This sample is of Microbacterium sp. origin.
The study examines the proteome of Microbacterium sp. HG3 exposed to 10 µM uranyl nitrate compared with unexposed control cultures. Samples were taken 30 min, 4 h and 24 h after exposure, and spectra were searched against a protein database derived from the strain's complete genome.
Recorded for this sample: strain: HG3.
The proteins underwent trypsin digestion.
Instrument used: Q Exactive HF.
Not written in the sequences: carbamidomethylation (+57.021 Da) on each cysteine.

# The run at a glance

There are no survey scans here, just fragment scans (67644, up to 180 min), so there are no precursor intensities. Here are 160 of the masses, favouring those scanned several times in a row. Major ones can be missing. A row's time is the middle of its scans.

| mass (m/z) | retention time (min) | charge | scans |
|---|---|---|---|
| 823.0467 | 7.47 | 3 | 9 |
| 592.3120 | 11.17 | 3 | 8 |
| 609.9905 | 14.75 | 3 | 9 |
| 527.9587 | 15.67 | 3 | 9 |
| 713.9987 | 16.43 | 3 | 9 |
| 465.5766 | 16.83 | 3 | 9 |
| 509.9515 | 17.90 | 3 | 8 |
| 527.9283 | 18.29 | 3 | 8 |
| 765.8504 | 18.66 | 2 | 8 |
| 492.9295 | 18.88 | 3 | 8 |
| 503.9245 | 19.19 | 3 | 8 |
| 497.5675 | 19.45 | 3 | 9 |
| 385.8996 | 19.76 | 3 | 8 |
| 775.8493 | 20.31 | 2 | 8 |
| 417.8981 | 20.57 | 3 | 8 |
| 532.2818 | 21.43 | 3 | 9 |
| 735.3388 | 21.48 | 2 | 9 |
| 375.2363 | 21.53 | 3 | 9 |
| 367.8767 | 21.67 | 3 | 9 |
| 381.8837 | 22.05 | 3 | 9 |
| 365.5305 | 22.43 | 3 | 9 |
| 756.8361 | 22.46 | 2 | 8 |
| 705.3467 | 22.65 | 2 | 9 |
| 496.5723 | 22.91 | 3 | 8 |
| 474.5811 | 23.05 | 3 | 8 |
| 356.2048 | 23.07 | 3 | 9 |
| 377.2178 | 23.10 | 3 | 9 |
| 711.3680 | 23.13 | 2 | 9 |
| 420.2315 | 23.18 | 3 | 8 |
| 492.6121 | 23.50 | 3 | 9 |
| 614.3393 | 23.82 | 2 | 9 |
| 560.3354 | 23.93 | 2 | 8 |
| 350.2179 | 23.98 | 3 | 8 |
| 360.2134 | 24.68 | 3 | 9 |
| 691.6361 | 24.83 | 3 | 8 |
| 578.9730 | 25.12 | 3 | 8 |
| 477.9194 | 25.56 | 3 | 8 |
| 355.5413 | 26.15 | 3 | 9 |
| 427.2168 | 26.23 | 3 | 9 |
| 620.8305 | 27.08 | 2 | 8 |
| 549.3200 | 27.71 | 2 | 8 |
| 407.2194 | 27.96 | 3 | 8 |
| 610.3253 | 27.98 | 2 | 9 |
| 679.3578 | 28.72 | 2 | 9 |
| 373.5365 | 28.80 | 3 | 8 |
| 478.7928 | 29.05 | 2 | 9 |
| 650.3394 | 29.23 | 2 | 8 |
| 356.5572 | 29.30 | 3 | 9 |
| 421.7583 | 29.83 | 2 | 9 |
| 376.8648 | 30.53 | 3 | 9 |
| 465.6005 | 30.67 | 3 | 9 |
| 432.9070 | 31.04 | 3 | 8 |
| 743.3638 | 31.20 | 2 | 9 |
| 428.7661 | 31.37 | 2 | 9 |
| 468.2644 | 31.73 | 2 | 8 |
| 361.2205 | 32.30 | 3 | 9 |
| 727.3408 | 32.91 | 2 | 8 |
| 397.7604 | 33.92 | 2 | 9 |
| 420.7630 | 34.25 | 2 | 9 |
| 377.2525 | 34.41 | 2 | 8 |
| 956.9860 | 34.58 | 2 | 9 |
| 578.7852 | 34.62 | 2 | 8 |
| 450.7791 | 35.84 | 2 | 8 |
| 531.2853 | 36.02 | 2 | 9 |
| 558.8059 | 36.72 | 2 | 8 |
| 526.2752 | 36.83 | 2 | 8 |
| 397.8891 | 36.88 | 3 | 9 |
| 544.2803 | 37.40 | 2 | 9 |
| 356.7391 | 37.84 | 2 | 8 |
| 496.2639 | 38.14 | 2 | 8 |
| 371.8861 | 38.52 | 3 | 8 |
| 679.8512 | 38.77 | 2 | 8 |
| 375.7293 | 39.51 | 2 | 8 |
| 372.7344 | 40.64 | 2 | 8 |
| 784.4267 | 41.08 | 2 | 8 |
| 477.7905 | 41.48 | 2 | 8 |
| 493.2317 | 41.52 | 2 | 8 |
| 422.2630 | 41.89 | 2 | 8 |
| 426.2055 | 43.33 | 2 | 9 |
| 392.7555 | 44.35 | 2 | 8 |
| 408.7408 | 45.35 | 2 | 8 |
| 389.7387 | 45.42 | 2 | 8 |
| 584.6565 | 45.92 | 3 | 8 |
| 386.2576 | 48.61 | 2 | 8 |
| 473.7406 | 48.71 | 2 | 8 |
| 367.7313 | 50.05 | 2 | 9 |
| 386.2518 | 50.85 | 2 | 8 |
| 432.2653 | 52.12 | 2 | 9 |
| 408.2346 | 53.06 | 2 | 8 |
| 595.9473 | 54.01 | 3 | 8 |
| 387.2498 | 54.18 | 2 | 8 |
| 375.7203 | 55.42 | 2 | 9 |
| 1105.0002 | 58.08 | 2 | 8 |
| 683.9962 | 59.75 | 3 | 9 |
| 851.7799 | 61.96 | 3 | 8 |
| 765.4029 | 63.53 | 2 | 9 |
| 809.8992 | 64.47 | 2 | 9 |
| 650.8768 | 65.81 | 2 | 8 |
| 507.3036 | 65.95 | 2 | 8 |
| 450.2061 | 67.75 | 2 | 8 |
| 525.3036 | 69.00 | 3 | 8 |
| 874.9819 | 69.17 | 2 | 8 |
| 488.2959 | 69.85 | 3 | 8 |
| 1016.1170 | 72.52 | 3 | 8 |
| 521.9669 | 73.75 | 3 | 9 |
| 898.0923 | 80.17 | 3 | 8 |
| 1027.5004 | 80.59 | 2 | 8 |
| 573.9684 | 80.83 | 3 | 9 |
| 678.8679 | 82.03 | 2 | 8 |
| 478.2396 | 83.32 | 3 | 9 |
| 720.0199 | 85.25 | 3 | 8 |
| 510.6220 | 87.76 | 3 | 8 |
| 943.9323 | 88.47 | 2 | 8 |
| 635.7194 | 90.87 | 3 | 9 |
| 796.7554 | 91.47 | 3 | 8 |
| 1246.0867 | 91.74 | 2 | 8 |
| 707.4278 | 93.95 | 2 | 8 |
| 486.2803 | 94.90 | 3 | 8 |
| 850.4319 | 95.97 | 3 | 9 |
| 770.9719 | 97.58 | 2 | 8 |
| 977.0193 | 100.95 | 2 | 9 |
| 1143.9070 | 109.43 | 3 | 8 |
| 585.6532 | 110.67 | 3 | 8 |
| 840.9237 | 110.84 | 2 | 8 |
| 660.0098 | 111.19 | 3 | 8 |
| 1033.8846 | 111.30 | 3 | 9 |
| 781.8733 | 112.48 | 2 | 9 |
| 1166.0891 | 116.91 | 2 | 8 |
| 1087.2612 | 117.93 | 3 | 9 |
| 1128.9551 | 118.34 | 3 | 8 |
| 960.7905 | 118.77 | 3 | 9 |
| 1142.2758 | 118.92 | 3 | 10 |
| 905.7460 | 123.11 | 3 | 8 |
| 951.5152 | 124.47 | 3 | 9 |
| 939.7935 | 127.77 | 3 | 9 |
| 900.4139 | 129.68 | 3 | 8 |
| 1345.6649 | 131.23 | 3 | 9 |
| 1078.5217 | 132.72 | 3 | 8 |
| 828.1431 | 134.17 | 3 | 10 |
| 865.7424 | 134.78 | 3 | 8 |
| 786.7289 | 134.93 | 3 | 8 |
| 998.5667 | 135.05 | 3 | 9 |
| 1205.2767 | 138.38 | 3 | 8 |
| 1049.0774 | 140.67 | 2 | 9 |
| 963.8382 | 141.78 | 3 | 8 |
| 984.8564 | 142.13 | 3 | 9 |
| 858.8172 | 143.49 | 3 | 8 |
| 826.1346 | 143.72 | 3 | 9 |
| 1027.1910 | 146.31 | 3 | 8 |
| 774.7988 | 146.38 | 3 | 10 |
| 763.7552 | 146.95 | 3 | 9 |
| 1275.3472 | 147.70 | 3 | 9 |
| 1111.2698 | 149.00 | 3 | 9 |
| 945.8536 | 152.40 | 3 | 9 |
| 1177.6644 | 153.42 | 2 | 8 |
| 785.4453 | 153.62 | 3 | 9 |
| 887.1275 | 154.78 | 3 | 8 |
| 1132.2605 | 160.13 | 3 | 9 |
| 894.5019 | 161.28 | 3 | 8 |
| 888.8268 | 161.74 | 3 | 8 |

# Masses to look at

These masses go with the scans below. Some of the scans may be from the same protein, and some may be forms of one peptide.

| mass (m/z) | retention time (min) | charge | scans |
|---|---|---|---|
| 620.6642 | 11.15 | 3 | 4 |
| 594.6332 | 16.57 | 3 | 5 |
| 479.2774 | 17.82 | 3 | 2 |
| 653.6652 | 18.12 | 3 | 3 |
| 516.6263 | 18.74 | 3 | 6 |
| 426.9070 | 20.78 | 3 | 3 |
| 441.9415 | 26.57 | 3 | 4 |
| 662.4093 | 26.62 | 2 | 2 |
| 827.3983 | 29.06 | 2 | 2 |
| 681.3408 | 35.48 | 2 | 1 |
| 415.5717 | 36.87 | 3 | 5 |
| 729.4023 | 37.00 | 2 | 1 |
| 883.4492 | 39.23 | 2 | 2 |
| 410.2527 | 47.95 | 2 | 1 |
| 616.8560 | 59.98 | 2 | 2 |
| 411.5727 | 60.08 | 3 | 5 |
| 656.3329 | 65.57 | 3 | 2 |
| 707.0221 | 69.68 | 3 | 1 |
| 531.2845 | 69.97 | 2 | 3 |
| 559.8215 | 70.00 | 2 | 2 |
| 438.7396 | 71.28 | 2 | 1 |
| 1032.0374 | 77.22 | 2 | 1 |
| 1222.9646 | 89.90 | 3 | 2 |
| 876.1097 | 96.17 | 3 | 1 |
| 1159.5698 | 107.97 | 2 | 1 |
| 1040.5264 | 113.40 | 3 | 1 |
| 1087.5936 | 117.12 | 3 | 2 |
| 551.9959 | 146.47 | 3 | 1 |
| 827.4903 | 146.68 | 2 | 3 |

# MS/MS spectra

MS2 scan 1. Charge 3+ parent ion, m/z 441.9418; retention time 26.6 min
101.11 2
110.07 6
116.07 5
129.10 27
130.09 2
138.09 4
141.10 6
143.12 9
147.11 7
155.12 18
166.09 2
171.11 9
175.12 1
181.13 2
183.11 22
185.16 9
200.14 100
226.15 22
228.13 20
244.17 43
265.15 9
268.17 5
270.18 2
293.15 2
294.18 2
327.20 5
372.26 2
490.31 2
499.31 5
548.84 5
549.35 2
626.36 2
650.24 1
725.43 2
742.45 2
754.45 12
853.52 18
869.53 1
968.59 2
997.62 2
Likeliest peptide: NLVAVLRGEKPK
Est. probability: 0.90
Assignments:
imm K 101.11
y_1-H2O+ 129.10
y_1-NH3+ 130.09
internal VA-CO 143.12
y_1+ 147.11
internal VA 171.11
a_2+ 200.14
y_2-H2O+ 226.15
b_2+ 228.13
y_2+ 244.17
internal VAV 270.18
b_3+ 327.20
y_3+ 372.26
y_9-H2O++ 490.31
y_9++ 499.31
y_10++ 548.84
y_9+ 997.62

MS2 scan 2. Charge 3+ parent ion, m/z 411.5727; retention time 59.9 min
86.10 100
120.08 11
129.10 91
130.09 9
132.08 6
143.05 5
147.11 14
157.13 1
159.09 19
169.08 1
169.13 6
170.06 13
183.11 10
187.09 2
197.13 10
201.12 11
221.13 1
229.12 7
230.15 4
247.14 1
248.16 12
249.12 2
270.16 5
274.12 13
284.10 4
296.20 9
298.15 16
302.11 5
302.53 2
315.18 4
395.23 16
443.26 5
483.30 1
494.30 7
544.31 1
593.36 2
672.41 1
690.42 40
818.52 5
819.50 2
Likeliest peptide: LDWKPVVFTK
Est. probability: 0.99
Assignments:
imm L/I 86.10
imm F 120.08
y_1-H2O+ 129.10
y_1-NH3+ 130.09
y_1+ 147.11
imm W 159.09
internal PV-CO 169.13
internal PV 197.13
a_2+ 201.12
internal FT-CO 221.13
b_2+ 229.12
y_2-H2O+ 230.15
internal VF 247.14
y_2+ 248.16
internal FT 249.12
internal DW-CO 274.12
internal PVV 296.20
internal DW 302.11
internal WK 315.18
y_3+ 395.23
internal PVVF 443.26
y_4+ 494.30
internal PVVFT 544.31
y_5+ 593.36
y_6-H2O+ 672.41
y_6+ 690.42
y_7+ 818.52

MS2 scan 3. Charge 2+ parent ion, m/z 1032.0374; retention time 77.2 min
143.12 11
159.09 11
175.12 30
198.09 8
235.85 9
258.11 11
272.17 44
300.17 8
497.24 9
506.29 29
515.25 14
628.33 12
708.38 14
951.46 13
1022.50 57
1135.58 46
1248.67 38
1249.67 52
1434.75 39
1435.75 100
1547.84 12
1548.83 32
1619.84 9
Likeliest peptide: VAEGSAIWLLAQDTTPHPR picked at isotope +1
Est. probability: 0.99
Assignments:
a_2+ 143.12
imm W 159.09
y_1+ 175.12
internal AEG 258.11
y_2+ 272.17
b_6-H2O+ 497.24
y_4+ 506.29
b_6+ 515.25
b_7+ 628.33
y_6+ 708.38
y_8+ 951.46
y_9+ 1022.50
y_10+ 1135.58
y_11+ 1248.67
y_11+ M+1 1249.67
y_12+ 1434.75
y_12+ M+1 1435.75
y_13+ 1547.84

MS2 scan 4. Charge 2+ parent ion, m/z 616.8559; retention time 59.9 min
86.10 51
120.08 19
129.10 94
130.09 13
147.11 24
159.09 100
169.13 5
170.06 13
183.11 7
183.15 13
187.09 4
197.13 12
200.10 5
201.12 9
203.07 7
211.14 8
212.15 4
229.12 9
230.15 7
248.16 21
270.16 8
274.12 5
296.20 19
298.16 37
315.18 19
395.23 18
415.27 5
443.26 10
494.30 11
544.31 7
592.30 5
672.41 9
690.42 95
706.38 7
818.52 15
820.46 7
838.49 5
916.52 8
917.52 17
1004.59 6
Same neutral mass as scan 2, at another charge and at about the same time. Recurring here: that scan's b_2+, y_1+, y_2+, y_3+, y_4+, y_6+ and y_7+.
Likeliest peptide: LDWKPVVFTK
Est. probability: 0.99
Assignments:
imm L/I 86.10
imm F 120.08
y_1-H2O+ 129.10
y_1-NH3+ 130.09
y_1+ 147.11
imm W 159.09
internal PV-CO 169.13
internal PV 197.13
a_2+ 201.12
b_2+ 229.12
y_2-H2O+ 230.15
y_2+ 248.16
internal PVV 296.20
internal WK 315.18
y_3+ 395.23
internal PVVF 443.26
y_4+ 494.30
internal PVVFT 544.31
y_6-H2O+ 672.41
y_6+ 690.42
y_7+ 818.52
b_7-H2O+ 820.46
b_7+ 838.49
y_8+ 1004.59

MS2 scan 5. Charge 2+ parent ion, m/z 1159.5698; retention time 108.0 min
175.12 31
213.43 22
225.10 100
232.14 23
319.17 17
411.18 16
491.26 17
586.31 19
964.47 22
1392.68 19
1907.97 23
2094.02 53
Likeliest peptide: SHQLSAQDVRTMVTQEFANR
Est. probability: 0.60
Assignments:
y_1+ 175.12
b_2+ 225.10
y_8+ 964.47
y_18+ 2094.02

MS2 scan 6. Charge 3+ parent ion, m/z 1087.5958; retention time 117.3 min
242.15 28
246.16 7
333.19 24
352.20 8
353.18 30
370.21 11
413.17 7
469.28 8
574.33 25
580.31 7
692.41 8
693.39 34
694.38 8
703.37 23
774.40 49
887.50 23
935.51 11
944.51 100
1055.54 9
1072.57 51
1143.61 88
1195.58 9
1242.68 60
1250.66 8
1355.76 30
Likeliest peptide: not identified
A peptide near this m/z would explain some peaks: QIQLNILEVKNPEADAQLVAQGIAEQLSAR, charge 3, m/z 1087.26; its peaks: b_2+ 242.15, y_2+ 246.16, y_3+ 333.19, b_3+ 370.21, y_5+ 574.33, y_9+ 944.51, y_10+ 1072.57, y_11+ 1143.61, y_12+ 1242.68, y_13+ 1355.76

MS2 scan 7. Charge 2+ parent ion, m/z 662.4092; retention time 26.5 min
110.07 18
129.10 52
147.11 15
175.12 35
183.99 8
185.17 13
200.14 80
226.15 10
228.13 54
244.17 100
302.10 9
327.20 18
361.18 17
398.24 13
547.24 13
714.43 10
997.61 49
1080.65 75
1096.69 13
The same neutral mass as scan 1, in a different charge state and at about the same time. The peaks in common include scan 1's b_2+, b_3+, y_1+, y_2+ and y_9+.
Likeliest peptide: NLVAVLRGEKPK
Est. probability: 0.99
Assignments:
y_1-H2O+ 129.10
y_1+ 147.11
a_2+ 200.14
y_2-H2O+ 226.15
b_2+ 228.13
y_2+ 244.17
b_3+ 327.20
b_4+ 398.24
y_6+ 714.43
y_9+ 997.61
b_10+ 1080.65
y_10+ 1096.69

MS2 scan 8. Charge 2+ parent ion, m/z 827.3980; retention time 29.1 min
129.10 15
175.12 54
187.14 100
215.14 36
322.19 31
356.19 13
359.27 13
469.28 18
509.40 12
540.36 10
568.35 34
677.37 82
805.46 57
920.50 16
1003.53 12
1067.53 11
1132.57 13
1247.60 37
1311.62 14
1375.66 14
Likeliest peptide: TLQDEM(ox)DKGAQVFR
Est. probability: 0.99
Assignments:
y_1+ 175.12
a_2+ 187.14
b_2+ 215.14
y_2+ 322.19
internal GAQV 356.19
y_6+ 677.37
y_7+ 805.46
y_8+ 920.50
y_9-CH4SO+ 1003.53
y_9+ 1067.53
y_10-CH4SO+ 1132.57
y_11-CH4SO+ 1247.60
y_11+ 1311.62
y_12-CH4SO+ 1375.66

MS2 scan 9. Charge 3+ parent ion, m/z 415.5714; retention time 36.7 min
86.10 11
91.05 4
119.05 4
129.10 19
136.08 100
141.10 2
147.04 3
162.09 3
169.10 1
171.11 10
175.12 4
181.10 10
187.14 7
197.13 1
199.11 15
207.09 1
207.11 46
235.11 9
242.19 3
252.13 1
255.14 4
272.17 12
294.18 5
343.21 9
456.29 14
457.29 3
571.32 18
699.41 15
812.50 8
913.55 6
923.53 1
Likeliest peptide: YAPTIKDLAPR
Est. probability: 0.99
Assignments:
imm L/I 86.10
imm Y 136.08
internal AP-CO 141.10
internal AP 169.10
internal PT-CO 171.11
y_1+ 175.12
internal PT-H2O 181.10
internal PT 199.11
a_2+ 207.11
b_2+ 235.11
internal IK 242.19
y_2-NH3+ 255.14
y_2+ 272.17
y_3+ 343.21
y_4+ 456.29
y_5+ 571.32
y_6+ 699.41
y_7+ 812.50
y_8+ 913.55

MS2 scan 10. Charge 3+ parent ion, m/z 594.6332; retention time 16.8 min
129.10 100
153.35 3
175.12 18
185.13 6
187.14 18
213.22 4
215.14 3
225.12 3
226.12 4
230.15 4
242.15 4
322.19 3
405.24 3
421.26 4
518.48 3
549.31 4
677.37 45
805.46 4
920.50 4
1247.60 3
Relative to scan 8, this peptide measures about 128.10 Da heavier. Shared peaks include that scan's y_1+, y_2+, y_6+, y_7+ and y_8+.
Likeliest peptide: KTLQDEM(ox)DKGAQVFR
Est. probability: 0.99
Assignments:
y_1+ 175.12
b_2+ 230.15
y_2+ 322.19
y_3+ 421.26
y_4+ 549.31
y_6+ 677.37
y_7+ 805.46
y_8+ 920.50
y_11-CH4SO+ 1247.60

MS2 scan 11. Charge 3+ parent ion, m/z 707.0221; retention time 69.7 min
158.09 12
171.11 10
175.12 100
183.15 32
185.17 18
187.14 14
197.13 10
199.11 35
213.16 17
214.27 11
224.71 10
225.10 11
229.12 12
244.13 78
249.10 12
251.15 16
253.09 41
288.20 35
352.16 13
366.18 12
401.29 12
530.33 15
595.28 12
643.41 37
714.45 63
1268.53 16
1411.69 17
Likeliest peptide: unassigned

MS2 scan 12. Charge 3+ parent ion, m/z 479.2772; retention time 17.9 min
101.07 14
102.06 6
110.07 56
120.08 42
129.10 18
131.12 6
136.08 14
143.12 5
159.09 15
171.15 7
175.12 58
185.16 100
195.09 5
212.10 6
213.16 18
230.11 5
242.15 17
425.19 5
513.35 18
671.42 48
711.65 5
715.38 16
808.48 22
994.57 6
Likeliest peptide: VLQTWHGTPLKR
Est. probability: 0.99
Assignments:
imm Q 101.07
imm H 110.07
imm W 159.09
y_1+ 175.12
a_2+ 185.16
internal HG 195.09
internal QT-H2O 212.10
b_2+ 213.16
internal QT 230.11
internal LQ 242.15
internal TWH 425.19
y_4+ 513.35
y_6+ 671.42
y_7+ 808.48
y_8+ 994.57

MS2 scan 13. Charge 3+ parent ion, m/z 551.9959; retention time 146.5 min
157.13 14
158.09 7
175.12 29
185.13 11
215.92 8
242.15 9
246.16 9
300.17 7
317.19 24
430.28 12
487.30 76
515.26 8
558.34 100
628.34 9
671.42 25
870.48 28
Likeliest peptide: LAALCVLELLAGLAAR
Est. probability: 0.99
Assignments:
a_2+ 157.13
y_1-NH3+ 158.09
y_1+ 175.12
b_2+ 185.13
internal LAG 242.15
y_2+ 246.16
y_3-NH3+ 300.17
y_3+ 317.19
y_4+ 430.28
y_5+ 487.30
y_6+ 558.34
b_6+ 628.34
y_7+ 671.42
b_8+ 870.48

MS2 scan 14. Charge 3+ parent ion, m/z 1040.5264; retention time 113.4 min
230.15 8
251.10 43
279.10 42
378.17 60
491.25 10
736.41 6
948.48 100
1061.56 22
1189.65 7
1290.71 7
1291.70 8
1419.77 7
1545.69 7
Likeliest peptide: DYVLLDCTHLGAEVLETKLPDITEFAR picked at isotope +1
Est. probability: 0.90
Assignments:
internal TK 230.15
a_2+ 251.10
b_2+ 279.10
b_3+ 378.17
b_4+ 491.25
y_6+ 736.41
y_8+ 948.48
y_9+ 1061.56
y_10+ 1189.65
y_11+ 1290.71
y_11+ M+1 1291.70
y_12+ 1419.77

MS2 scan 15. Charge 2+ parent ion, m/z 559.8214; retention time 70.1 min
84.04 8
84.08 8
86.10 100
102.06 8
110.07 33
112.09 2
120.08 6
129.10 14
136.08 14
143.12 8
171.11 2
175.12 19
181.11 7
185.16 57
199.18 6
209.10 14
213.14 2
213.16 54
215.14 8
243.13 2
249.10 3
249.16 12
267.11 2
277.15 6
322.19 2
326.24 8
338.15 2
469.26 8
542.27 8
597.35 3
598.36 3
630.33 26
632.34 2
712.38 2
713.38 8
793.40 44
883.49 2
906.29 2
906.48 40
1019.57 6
Likeliest peptide: VLLYAPTWR
Est. probability: 0.95
Assignments:
imm L/I 86.10
imm R-NH3 112.09
imm Y 136.08
y_1+ 175.12
a_2+ 185.16
b_2+ 213.16
internal LY-CO 249.16
internal LY 277.15
b_3+ 326.24
y_4-NH3+ 542.27
y_5+ 630.33
y_6+ 793.40
y_7+ 906.48
y_8+ 1019.57

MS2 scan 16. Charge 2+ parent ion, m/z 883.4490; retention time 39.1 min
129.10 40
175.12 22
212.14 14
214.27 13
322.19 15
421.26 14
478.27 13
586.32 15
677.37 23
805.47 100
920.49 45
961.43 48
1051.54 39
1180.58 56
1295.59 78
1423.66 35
Compared with scan 10, the neutral mass is about 15.99 Da lighter. Shared peaks include that scan's y_1+, y_2+, y_3+, y_6+, y_7+ and y_8+.
Likeliest peptide: KTLQDEMDKGAQVFR
Est. probability: 0.99
Assignments:
y_1+ 175.12
b_2-H2O+ 212.14
y_2+ 322.19
y_3+ 421.26
b_5+ 586.32
y_6+ 677.37
y_7+ 805.47
y_8+ 920.49
b_8+ 961.43
y_9+ 1051.54
y_10+ 1180.58
y_11+ 1295.59
y_12+ 1423.66

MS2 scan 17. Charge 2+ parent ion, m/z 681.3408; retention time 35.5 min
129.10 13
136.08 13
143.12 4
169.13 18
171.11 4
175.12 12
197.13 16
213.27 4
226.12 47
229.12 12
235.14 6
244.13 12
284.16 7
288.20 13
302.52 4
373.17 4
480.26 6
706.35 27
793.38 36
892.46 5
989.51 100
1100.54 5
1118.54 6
Likeliest peptide: GSVEPVSPEAYAR
Est. probability: 0.99
Assignments:
imm Y 136.08
internal PV-CO 169.13
y_1+ 175.12
internal PV 197.13
b_3-H2O+ 226.12
internal VE 229.12
b_3+ 244.13
internal PVS 284.16
y_4+ 480.26
y_6+ 706.35
y_7+ 793.38
y_9+ 989.51
y_10-H2O+ 1100.54

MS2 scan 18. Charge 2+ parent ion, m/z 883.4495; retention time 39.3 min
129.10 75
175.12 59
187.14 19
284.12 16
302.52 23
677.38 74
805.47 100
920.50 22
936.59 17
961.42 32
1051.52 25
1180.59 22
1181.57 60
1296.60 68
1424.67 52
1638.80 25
The same precursor as scan 16 and at about the same time. Recurring here: scan 16's b_8+, y_1+, y_6+, y_7+, y_8+ and y_10+.
Likeliest peptide: KTLQDEMDKGAQVFR
Est. probability: 0.90
Assignments:
y_1+ 175.12
y_6+ 677.38
y_7+ 805.47
y_8+ 920.50
b_8+ 961.42
y_10+ 1180.59

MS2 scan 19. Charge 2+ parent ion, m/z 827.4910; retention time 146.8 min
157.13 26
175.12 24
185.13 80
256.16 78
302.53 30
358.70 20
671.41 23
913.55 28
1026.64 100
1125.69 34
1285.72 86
Same neutral mass as scan 13, in a different charge state and at about the same time. Recurring here: scan 13's b_2+, y_1+ and y_7+.
Likeliest peptide: LAALCVLELLAGLAAR
Est. probability: 0.99
Assignments:
a_2+ 157.13
y_1+ 175.12
b_2+ 185.13
b_3+ 256.16
y_7+ 671.41
y_9+ 913.55
y_10+ 1026.64
y_11+ 1125.69
y_12+ 1285.72

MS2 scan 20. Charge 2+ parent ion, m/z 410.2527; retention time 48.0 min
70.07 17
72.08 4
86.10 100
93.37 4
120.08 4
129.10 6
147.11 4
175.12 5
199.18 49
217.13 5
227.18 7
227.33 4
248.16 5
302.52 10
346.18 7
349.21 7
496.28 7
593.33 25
Likeliest peptide: LLPFTTK
Est. probability: 0.99
Assignments:
imm P 70.07
imm L/I 86.10
imm F 120.08
y_1-H2O+ 129.10
y_1+ 147.11
a_2+ 199.18
b_2+ 227.18
y_2+ 248.16
internal PFT 346.18
y_3+ 349.21
y_4+ 496.28
y_5+ 593.33

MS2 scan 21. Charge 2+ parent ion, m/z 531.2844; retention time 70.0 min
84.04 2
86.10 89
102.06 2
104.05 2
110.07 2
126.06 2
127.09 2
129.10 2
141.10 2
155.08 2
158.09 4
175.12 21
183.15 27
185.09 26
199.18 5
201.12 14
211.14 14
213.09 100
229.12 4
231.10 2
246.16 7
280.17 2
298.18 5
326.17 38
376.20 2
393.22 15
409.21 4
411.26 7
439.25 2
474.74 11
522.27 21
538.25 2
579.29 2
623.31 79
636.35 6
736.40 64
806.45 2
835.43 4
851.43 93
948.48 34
Likeliest peptide: LPDITEFAR
Est. probability: 0.99
Assignments:
imm E-H2O 84.04
imm L/I 86.10
imm E 102.06
y_1-NH3+ 158.09
y_1+ 175.12
a_2+ 183.15
internal PD-CO 185.09
internal DI-CO 201.12
b_2+ 211.14
internal PD 213.09
internal DI 229.12
internal TE 231.10
y_2+ 246.16
a_3+ 298.18
b_3+ 326.17
y_3-NH3+ 376.20
y_3+ 393.22
a_4+ 411.26
b_4+ 439.25
y_8++ 474.74
y_4+ 522.27
y_5+ 623.31
y_6+ 736.40
y_7+ 851.43
y_8+ 948.48

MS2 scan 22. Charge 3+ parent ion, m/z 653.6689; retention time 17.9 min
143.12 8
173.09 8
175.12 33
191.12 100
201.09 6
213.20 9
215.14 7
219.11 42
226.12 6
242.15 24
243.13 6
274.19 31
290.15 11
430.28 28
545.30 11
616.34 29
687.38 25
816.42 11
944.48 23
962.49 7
Likeliest peptide: AGLEGSKEDKGAEAADAALR
Est. probability: 0.90
Assignments:
internal AE-CO 173.09
y_1+ 175.12
internal AE 201.09
internal LE-CO 215.14
b_3+ 242.15
internal LE 243.13
y_4+ 430.28
y_5+ 545.30
y_6+ 616.34
y_7+ 687.38
y_8+ 816.42
y_10+ 944.48

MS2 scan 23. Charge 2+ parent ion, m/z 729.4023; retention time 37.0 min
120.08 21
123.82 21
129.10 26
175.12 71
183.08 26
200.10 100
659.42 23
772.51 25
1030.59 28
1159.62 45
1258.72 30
Likeliest peptide: AQVEEELKSGVLR
Est. probability: 0.99
Assignments:
y_1+ 175.12
b_2-NH3+ 183.08
b_2+ 200.10
y_6+ 659.42
y_7+ 772.51
y_9+ 1030.59
y_10+ 1159.62
y_11+ 1258.72

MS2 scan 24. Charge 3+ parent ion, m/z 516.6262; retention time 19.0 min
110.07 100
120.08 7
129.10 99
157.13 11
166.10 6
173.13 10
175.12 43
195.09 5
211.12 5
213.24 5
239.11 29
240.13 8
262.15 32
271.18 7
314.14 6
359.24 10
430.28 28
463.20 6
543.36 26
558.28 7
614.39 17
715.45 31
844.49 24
Likeliest peptide: HTHSIKETALAAIR
Est. probability: 0.99
Assignments:
imm H 110.07
y_1+ 175.12
a_2+ 211.12
b_2+ 239.11
y_2-NH3+ 271.18
y_3+ 359.24
y_4+ 430.28
b_4+ 463.20
y_5+ 543.36
b_5-H2O+ 558.28
y_6+ 614.39
y_7+ 715.45
y_8+ 844.49

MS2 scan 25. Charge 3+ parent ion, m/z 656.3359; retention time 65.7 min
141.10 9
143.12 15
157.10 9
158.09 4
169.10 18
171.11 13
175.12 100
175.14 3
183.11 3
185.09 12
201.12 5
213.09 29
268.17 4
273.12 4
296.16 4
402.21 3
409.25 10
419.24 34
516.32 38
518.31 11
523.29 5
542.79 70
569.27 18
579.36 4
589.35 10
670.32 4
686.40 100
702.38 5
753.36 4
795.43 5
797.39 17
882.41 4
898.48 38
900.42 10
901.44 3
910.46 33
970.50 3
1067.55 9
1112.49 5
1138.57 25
Likeliest peptide: not identified
A peptide near this m/z would explain some peaks: VAPPTINM(ox)TEPDPAVPFR, charge 3, m/z 656.67; its peaks: b_2+ 171.11, y_1+ 175.12, b_3+ 268.17, y_3+ 419.24, y_4+ 518.31, y_5+ 589.35, y_6+ 686.40, y_8+ 898.48

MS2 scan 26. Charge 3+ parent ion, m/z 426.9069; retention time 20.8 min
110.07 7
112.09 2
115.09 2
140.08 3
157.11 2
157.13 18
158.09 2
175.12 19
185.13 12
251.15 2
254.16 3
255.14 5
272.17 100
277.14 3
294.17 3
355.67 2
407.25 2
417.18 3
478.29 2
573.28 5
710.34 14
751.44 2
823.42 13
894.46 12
Likeliest peptide: LALHRPGFDPR
Est. probability: 0.90
Assignments:
imm H 110.07
imm R-NH3 112.09
y_1-H2O+ 157.11
a_2+ 157.13
y_1-NH3+ 158.09
y_1+ 175.12
b_2+ 185.13
internal LH 251.15
y_2-H2O+ 254.16
y_2-NH3+ 255.14
y_2+ 272.17
internal HR 294.17
internal LHR 407.25
internal ALHR 478.29
y_5-H2O+ 573.28

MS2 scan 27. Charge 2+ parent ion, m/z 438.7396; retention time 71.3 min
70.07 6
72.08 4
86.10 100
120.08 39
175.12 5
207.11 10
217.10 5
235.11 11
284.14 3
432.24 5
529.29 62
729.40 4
Likeliest peptide: FSIPWAR
Est. probability: 0.99
Assignments:
imm P 70.07
imm L/I 86.10
imm F 120.08
y_1+ 175.12
a_2+ 207.11
b_2-H2O+ 217.10
b_2+ 235.11
internal PW 284.14
y_3+ 432.24
y_4+ 529.29
y_6+ 729.40

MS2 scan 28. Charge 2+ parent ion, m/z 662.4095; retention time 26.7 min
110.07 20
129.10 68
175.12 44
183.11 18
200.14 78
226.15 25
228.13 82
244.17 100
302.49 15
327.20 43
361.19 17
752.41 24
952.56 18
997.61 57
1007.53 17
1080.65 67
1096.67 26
Same precursor as scan 7 and at about the same time. The peaks in common include scan 7's b_2+, b_3+, b_10+, y_2+, y_9+ and y_10+.
Likeliest peptide: NLVAVLRGEKPK
Est. probability: 0.90
Assignments:
y_1-H2O+ 129.10
a_2+ 200.14
y_2-H2O+ 226.15
b_2+ 228.13
y_2+ 244.17
b_3+ 327.20
b_9+ 952.56
y_9+ 997.61
b_10+ 1080.65
y_10+ 1096.67

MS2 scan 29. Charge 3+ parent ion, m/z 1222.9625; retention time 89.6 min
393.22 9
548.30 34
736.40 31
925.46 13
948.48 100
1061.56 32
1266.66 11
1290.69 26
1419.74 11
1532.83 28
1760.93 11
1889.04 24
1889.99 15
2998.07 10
Likeliest peptide: GAGPHKDYVLLDCTHLGAEVLETKLPDITEFAR picked at isotope +1
Est. probability: 0.90
Assignments:
y_3+ 393.22
b_6+ 548.30
y_6+ 736.40
b_9+ 925.46
y_8+ 948.48
y_9+ 1061.56
b_12+ 1266.66
y_11+ 1290.69
y_12+ 1419.74
y_13+ 1532.83
y_15+ 1760.93
y_17+ 1889.04

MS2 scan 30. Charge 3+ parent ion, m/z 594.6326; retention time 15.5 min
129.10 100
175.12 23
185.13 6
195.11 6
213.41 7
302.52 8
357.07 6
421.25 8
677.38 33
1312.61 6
The same precursor as scan 10. Shared peaks include scan 10's y_1+, y_3+ and y_6+.
Likeliest peptide: KTLQDEM(ox)DKGAQVFR
Est. probability: 0.60
Assignments:
y_1+ 175.12
y_3+ 421.25
y_6+ 677.38

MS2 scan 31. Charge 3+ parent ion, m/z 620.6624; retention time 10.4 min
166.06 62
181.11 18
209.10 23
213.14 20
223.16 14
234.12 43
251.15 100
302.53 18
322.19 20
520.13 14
Likeliest peptide: IHASSGTTGRPTVVGYTR
Est. probability: 0.60
Assignments:
internal HA-CO 181.11
internal HA 209.10
a_2+ 223.16
b_2+ 251.15
b_3+ 322.19

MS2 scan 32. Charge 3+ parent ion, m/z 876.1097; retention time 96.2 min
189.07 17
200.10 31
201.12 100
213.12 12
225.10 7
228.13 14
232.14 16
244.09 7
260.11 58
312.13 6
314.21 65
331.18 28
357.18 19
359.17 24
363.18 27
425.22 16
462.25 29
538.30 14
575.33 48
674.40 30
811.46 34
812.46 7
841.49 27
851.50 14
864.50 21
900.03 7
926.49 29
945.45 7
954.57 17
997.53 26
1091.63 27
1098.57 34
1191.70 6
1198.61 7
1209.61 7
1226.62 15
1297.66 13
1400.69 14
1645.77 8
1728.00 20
Likeliest peptide: TVLLSSHLMSEMAQTADHVIVMGR
Est. probability: 0.99
Assignments:
internal AQ 200.10
b_2+ 201.12
internal SH 225.10
y_2+ 232.14
internal SSH 312.13
b_3+ 314.21
y_3+ 363.18
internal LSSH 425.22
y_4+ 462.25
y_5+ 575.33
y_6+ 674.40
y_7+ 811.46
b_8+ 851.50
y_8+ 926.49
y_9+ 997.53
y_10+ 1098.57
b_11+ 1198.61
y_11-NH3+ 1209.61
y_11+ 1226.62
y_12+ 1297.66
b_13+ 1400.69
Another precursor seems to contribute: MGAVIDQLAPGPLTAVHLGAGALTVPR, charge 3, m/z 875.82; its peaks: b_2+ 189.07, b_3+ 260.11, b_4+ 359.17, y_9+ 841.49, y_11+ 1091.63

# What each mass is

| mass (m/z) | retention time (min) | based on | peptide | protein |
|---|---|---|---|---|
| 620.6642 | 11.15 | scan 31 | IHASSGTTGRPTVVGYTR (uncertain) | Phenylacetate-coenzyme A ligase (A0A4Y4B3Q9), if the peptide is right |
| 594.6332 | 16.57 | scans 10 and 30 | KTLQDEM(ox)DKGAQVFR | sdhA |
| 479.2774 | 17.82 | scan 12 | VLQTWHGTPLKR | CDP-glycerol glycerophosphotransferase family protein (A0ACD4B2H8) |
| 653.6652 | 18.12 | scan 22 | AGLEGSKEDKGAEAADAALR | ribH |
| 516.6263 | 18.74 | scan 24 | HTHSIKETALAAIR | - |
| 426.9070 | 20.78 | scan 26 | LALHRPGFDPR | CDP-glycerol glycerophosphotransferase family protein (A0ACD4B2H8) |
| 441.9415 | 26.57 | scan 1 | NLVAVLRGEKPK | - |
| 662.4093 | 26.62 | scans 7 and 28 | NLVAVLRGEKPK | - |
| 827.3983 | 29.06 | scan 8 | TLQDEM(ox)DKGAQVFR | sdhA |
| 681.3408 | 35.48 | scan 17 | GSVEPVSPEAYAR | ATP-dependent helicase (A0AAD3X352) |
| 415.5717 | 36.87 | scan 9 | YAPTIKDLAPR | sdhA |
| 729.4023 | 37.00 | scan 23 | AQVEEELKSGVLR | ATP-dependent helicase (A0AAD3X352) |
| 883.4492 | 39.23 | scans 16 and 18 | KTLQDEMDKGAQVFR | sdhA |
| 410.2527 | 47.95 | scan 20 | LLPFTTK | Phenylacetate-coenzyme A ligase (A0A4Y4B3Q9) |
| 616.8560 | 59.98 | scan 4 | LDWKPVVFTK | sdhA |
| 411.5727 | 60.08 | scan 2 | LDWKPVVFTK | sdhA |
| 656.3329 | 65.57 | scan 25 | not assigned | - |
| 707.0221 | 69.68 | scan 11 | not assigned | - |
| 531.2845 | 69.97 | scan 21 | LPDITEFAR | sdhA |
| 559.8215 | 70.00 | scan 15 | VLLYAPTWR | CDP-glycerol glycerophosphotransferase family protein (A0ACD4B2H8) |
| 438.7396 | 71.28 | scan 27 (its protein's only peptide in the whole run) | FSIPWAR | Beta-glucosidase (A0A4Y4B2N8) (rests on one peptide) |
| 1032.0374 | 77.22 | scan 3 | VAEGSAIWLLAQDTTPHPR picked at isotope +1 | - |
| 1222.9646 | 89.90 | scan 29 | GAGPHKDYVLLDCTHLGAEVLETKLPDITEFAR picked at isotope +1 | sdhA |
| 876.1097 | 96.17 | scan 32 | TVLLSSHLMSEMAQTADHVIVMGR | ABC transporter ATP-binding protein (A0ACD4B3V4) |
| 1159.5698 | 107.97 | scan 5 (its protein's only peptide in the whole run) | SHQLSAQDVRTMVTQEFANR (uncertain) | Tetratricopeptide repeat protein (A0AAJ6AQI2), if the peptide is right (rests on one peptide) |
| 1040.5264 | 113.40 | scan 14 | DYVLLDCTHLGAEVLETKLPDITEFAR picked at isotope +1 | sdhA |
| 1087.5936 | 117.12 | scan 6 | not assigned | - |
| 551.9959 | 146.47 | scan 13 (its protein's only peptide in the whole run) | LAALCVLELLAGLAAR | Agmatinase family protein (A0ACD4B433) (rests on one peptide) |
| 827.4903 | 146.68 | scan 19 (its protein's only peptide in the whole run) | LAALCVLELLAGLAAR | Agmatinase family protein (A0ACD4B433) (rests on one peptide) |

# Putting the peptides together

- Scans 2, 4, 8, 9, 10, 14, 16, 18, 21 and 29: 7 peptides of Succinate dehydrogenase flavoprotein subunit (sdhA, A0A4Y4B7Z2, Microbacterium maritypicum). These scans cover residues 290-300, 316-348, 469-483 and 584-593 of its 608 residues. Scan 30 may belong here too.
- Scans 12, 15 and 26: 3 peptides of CDP-glycerol glycerophosphotransferase family protein (NMQ05_11565, A0ACD4B2H8, Microbacterium maritypicum). These scans cover residues 216-238 and 306-314 of its 478 residues.
- Scans 17 and 23: 2 peptides of ATP-dependent helicase (F6W70_02595, A0AAD3X352, Microbacterium maritypicum). These scans cover residues 363-375 and 1104-1116 of its 1526 residues.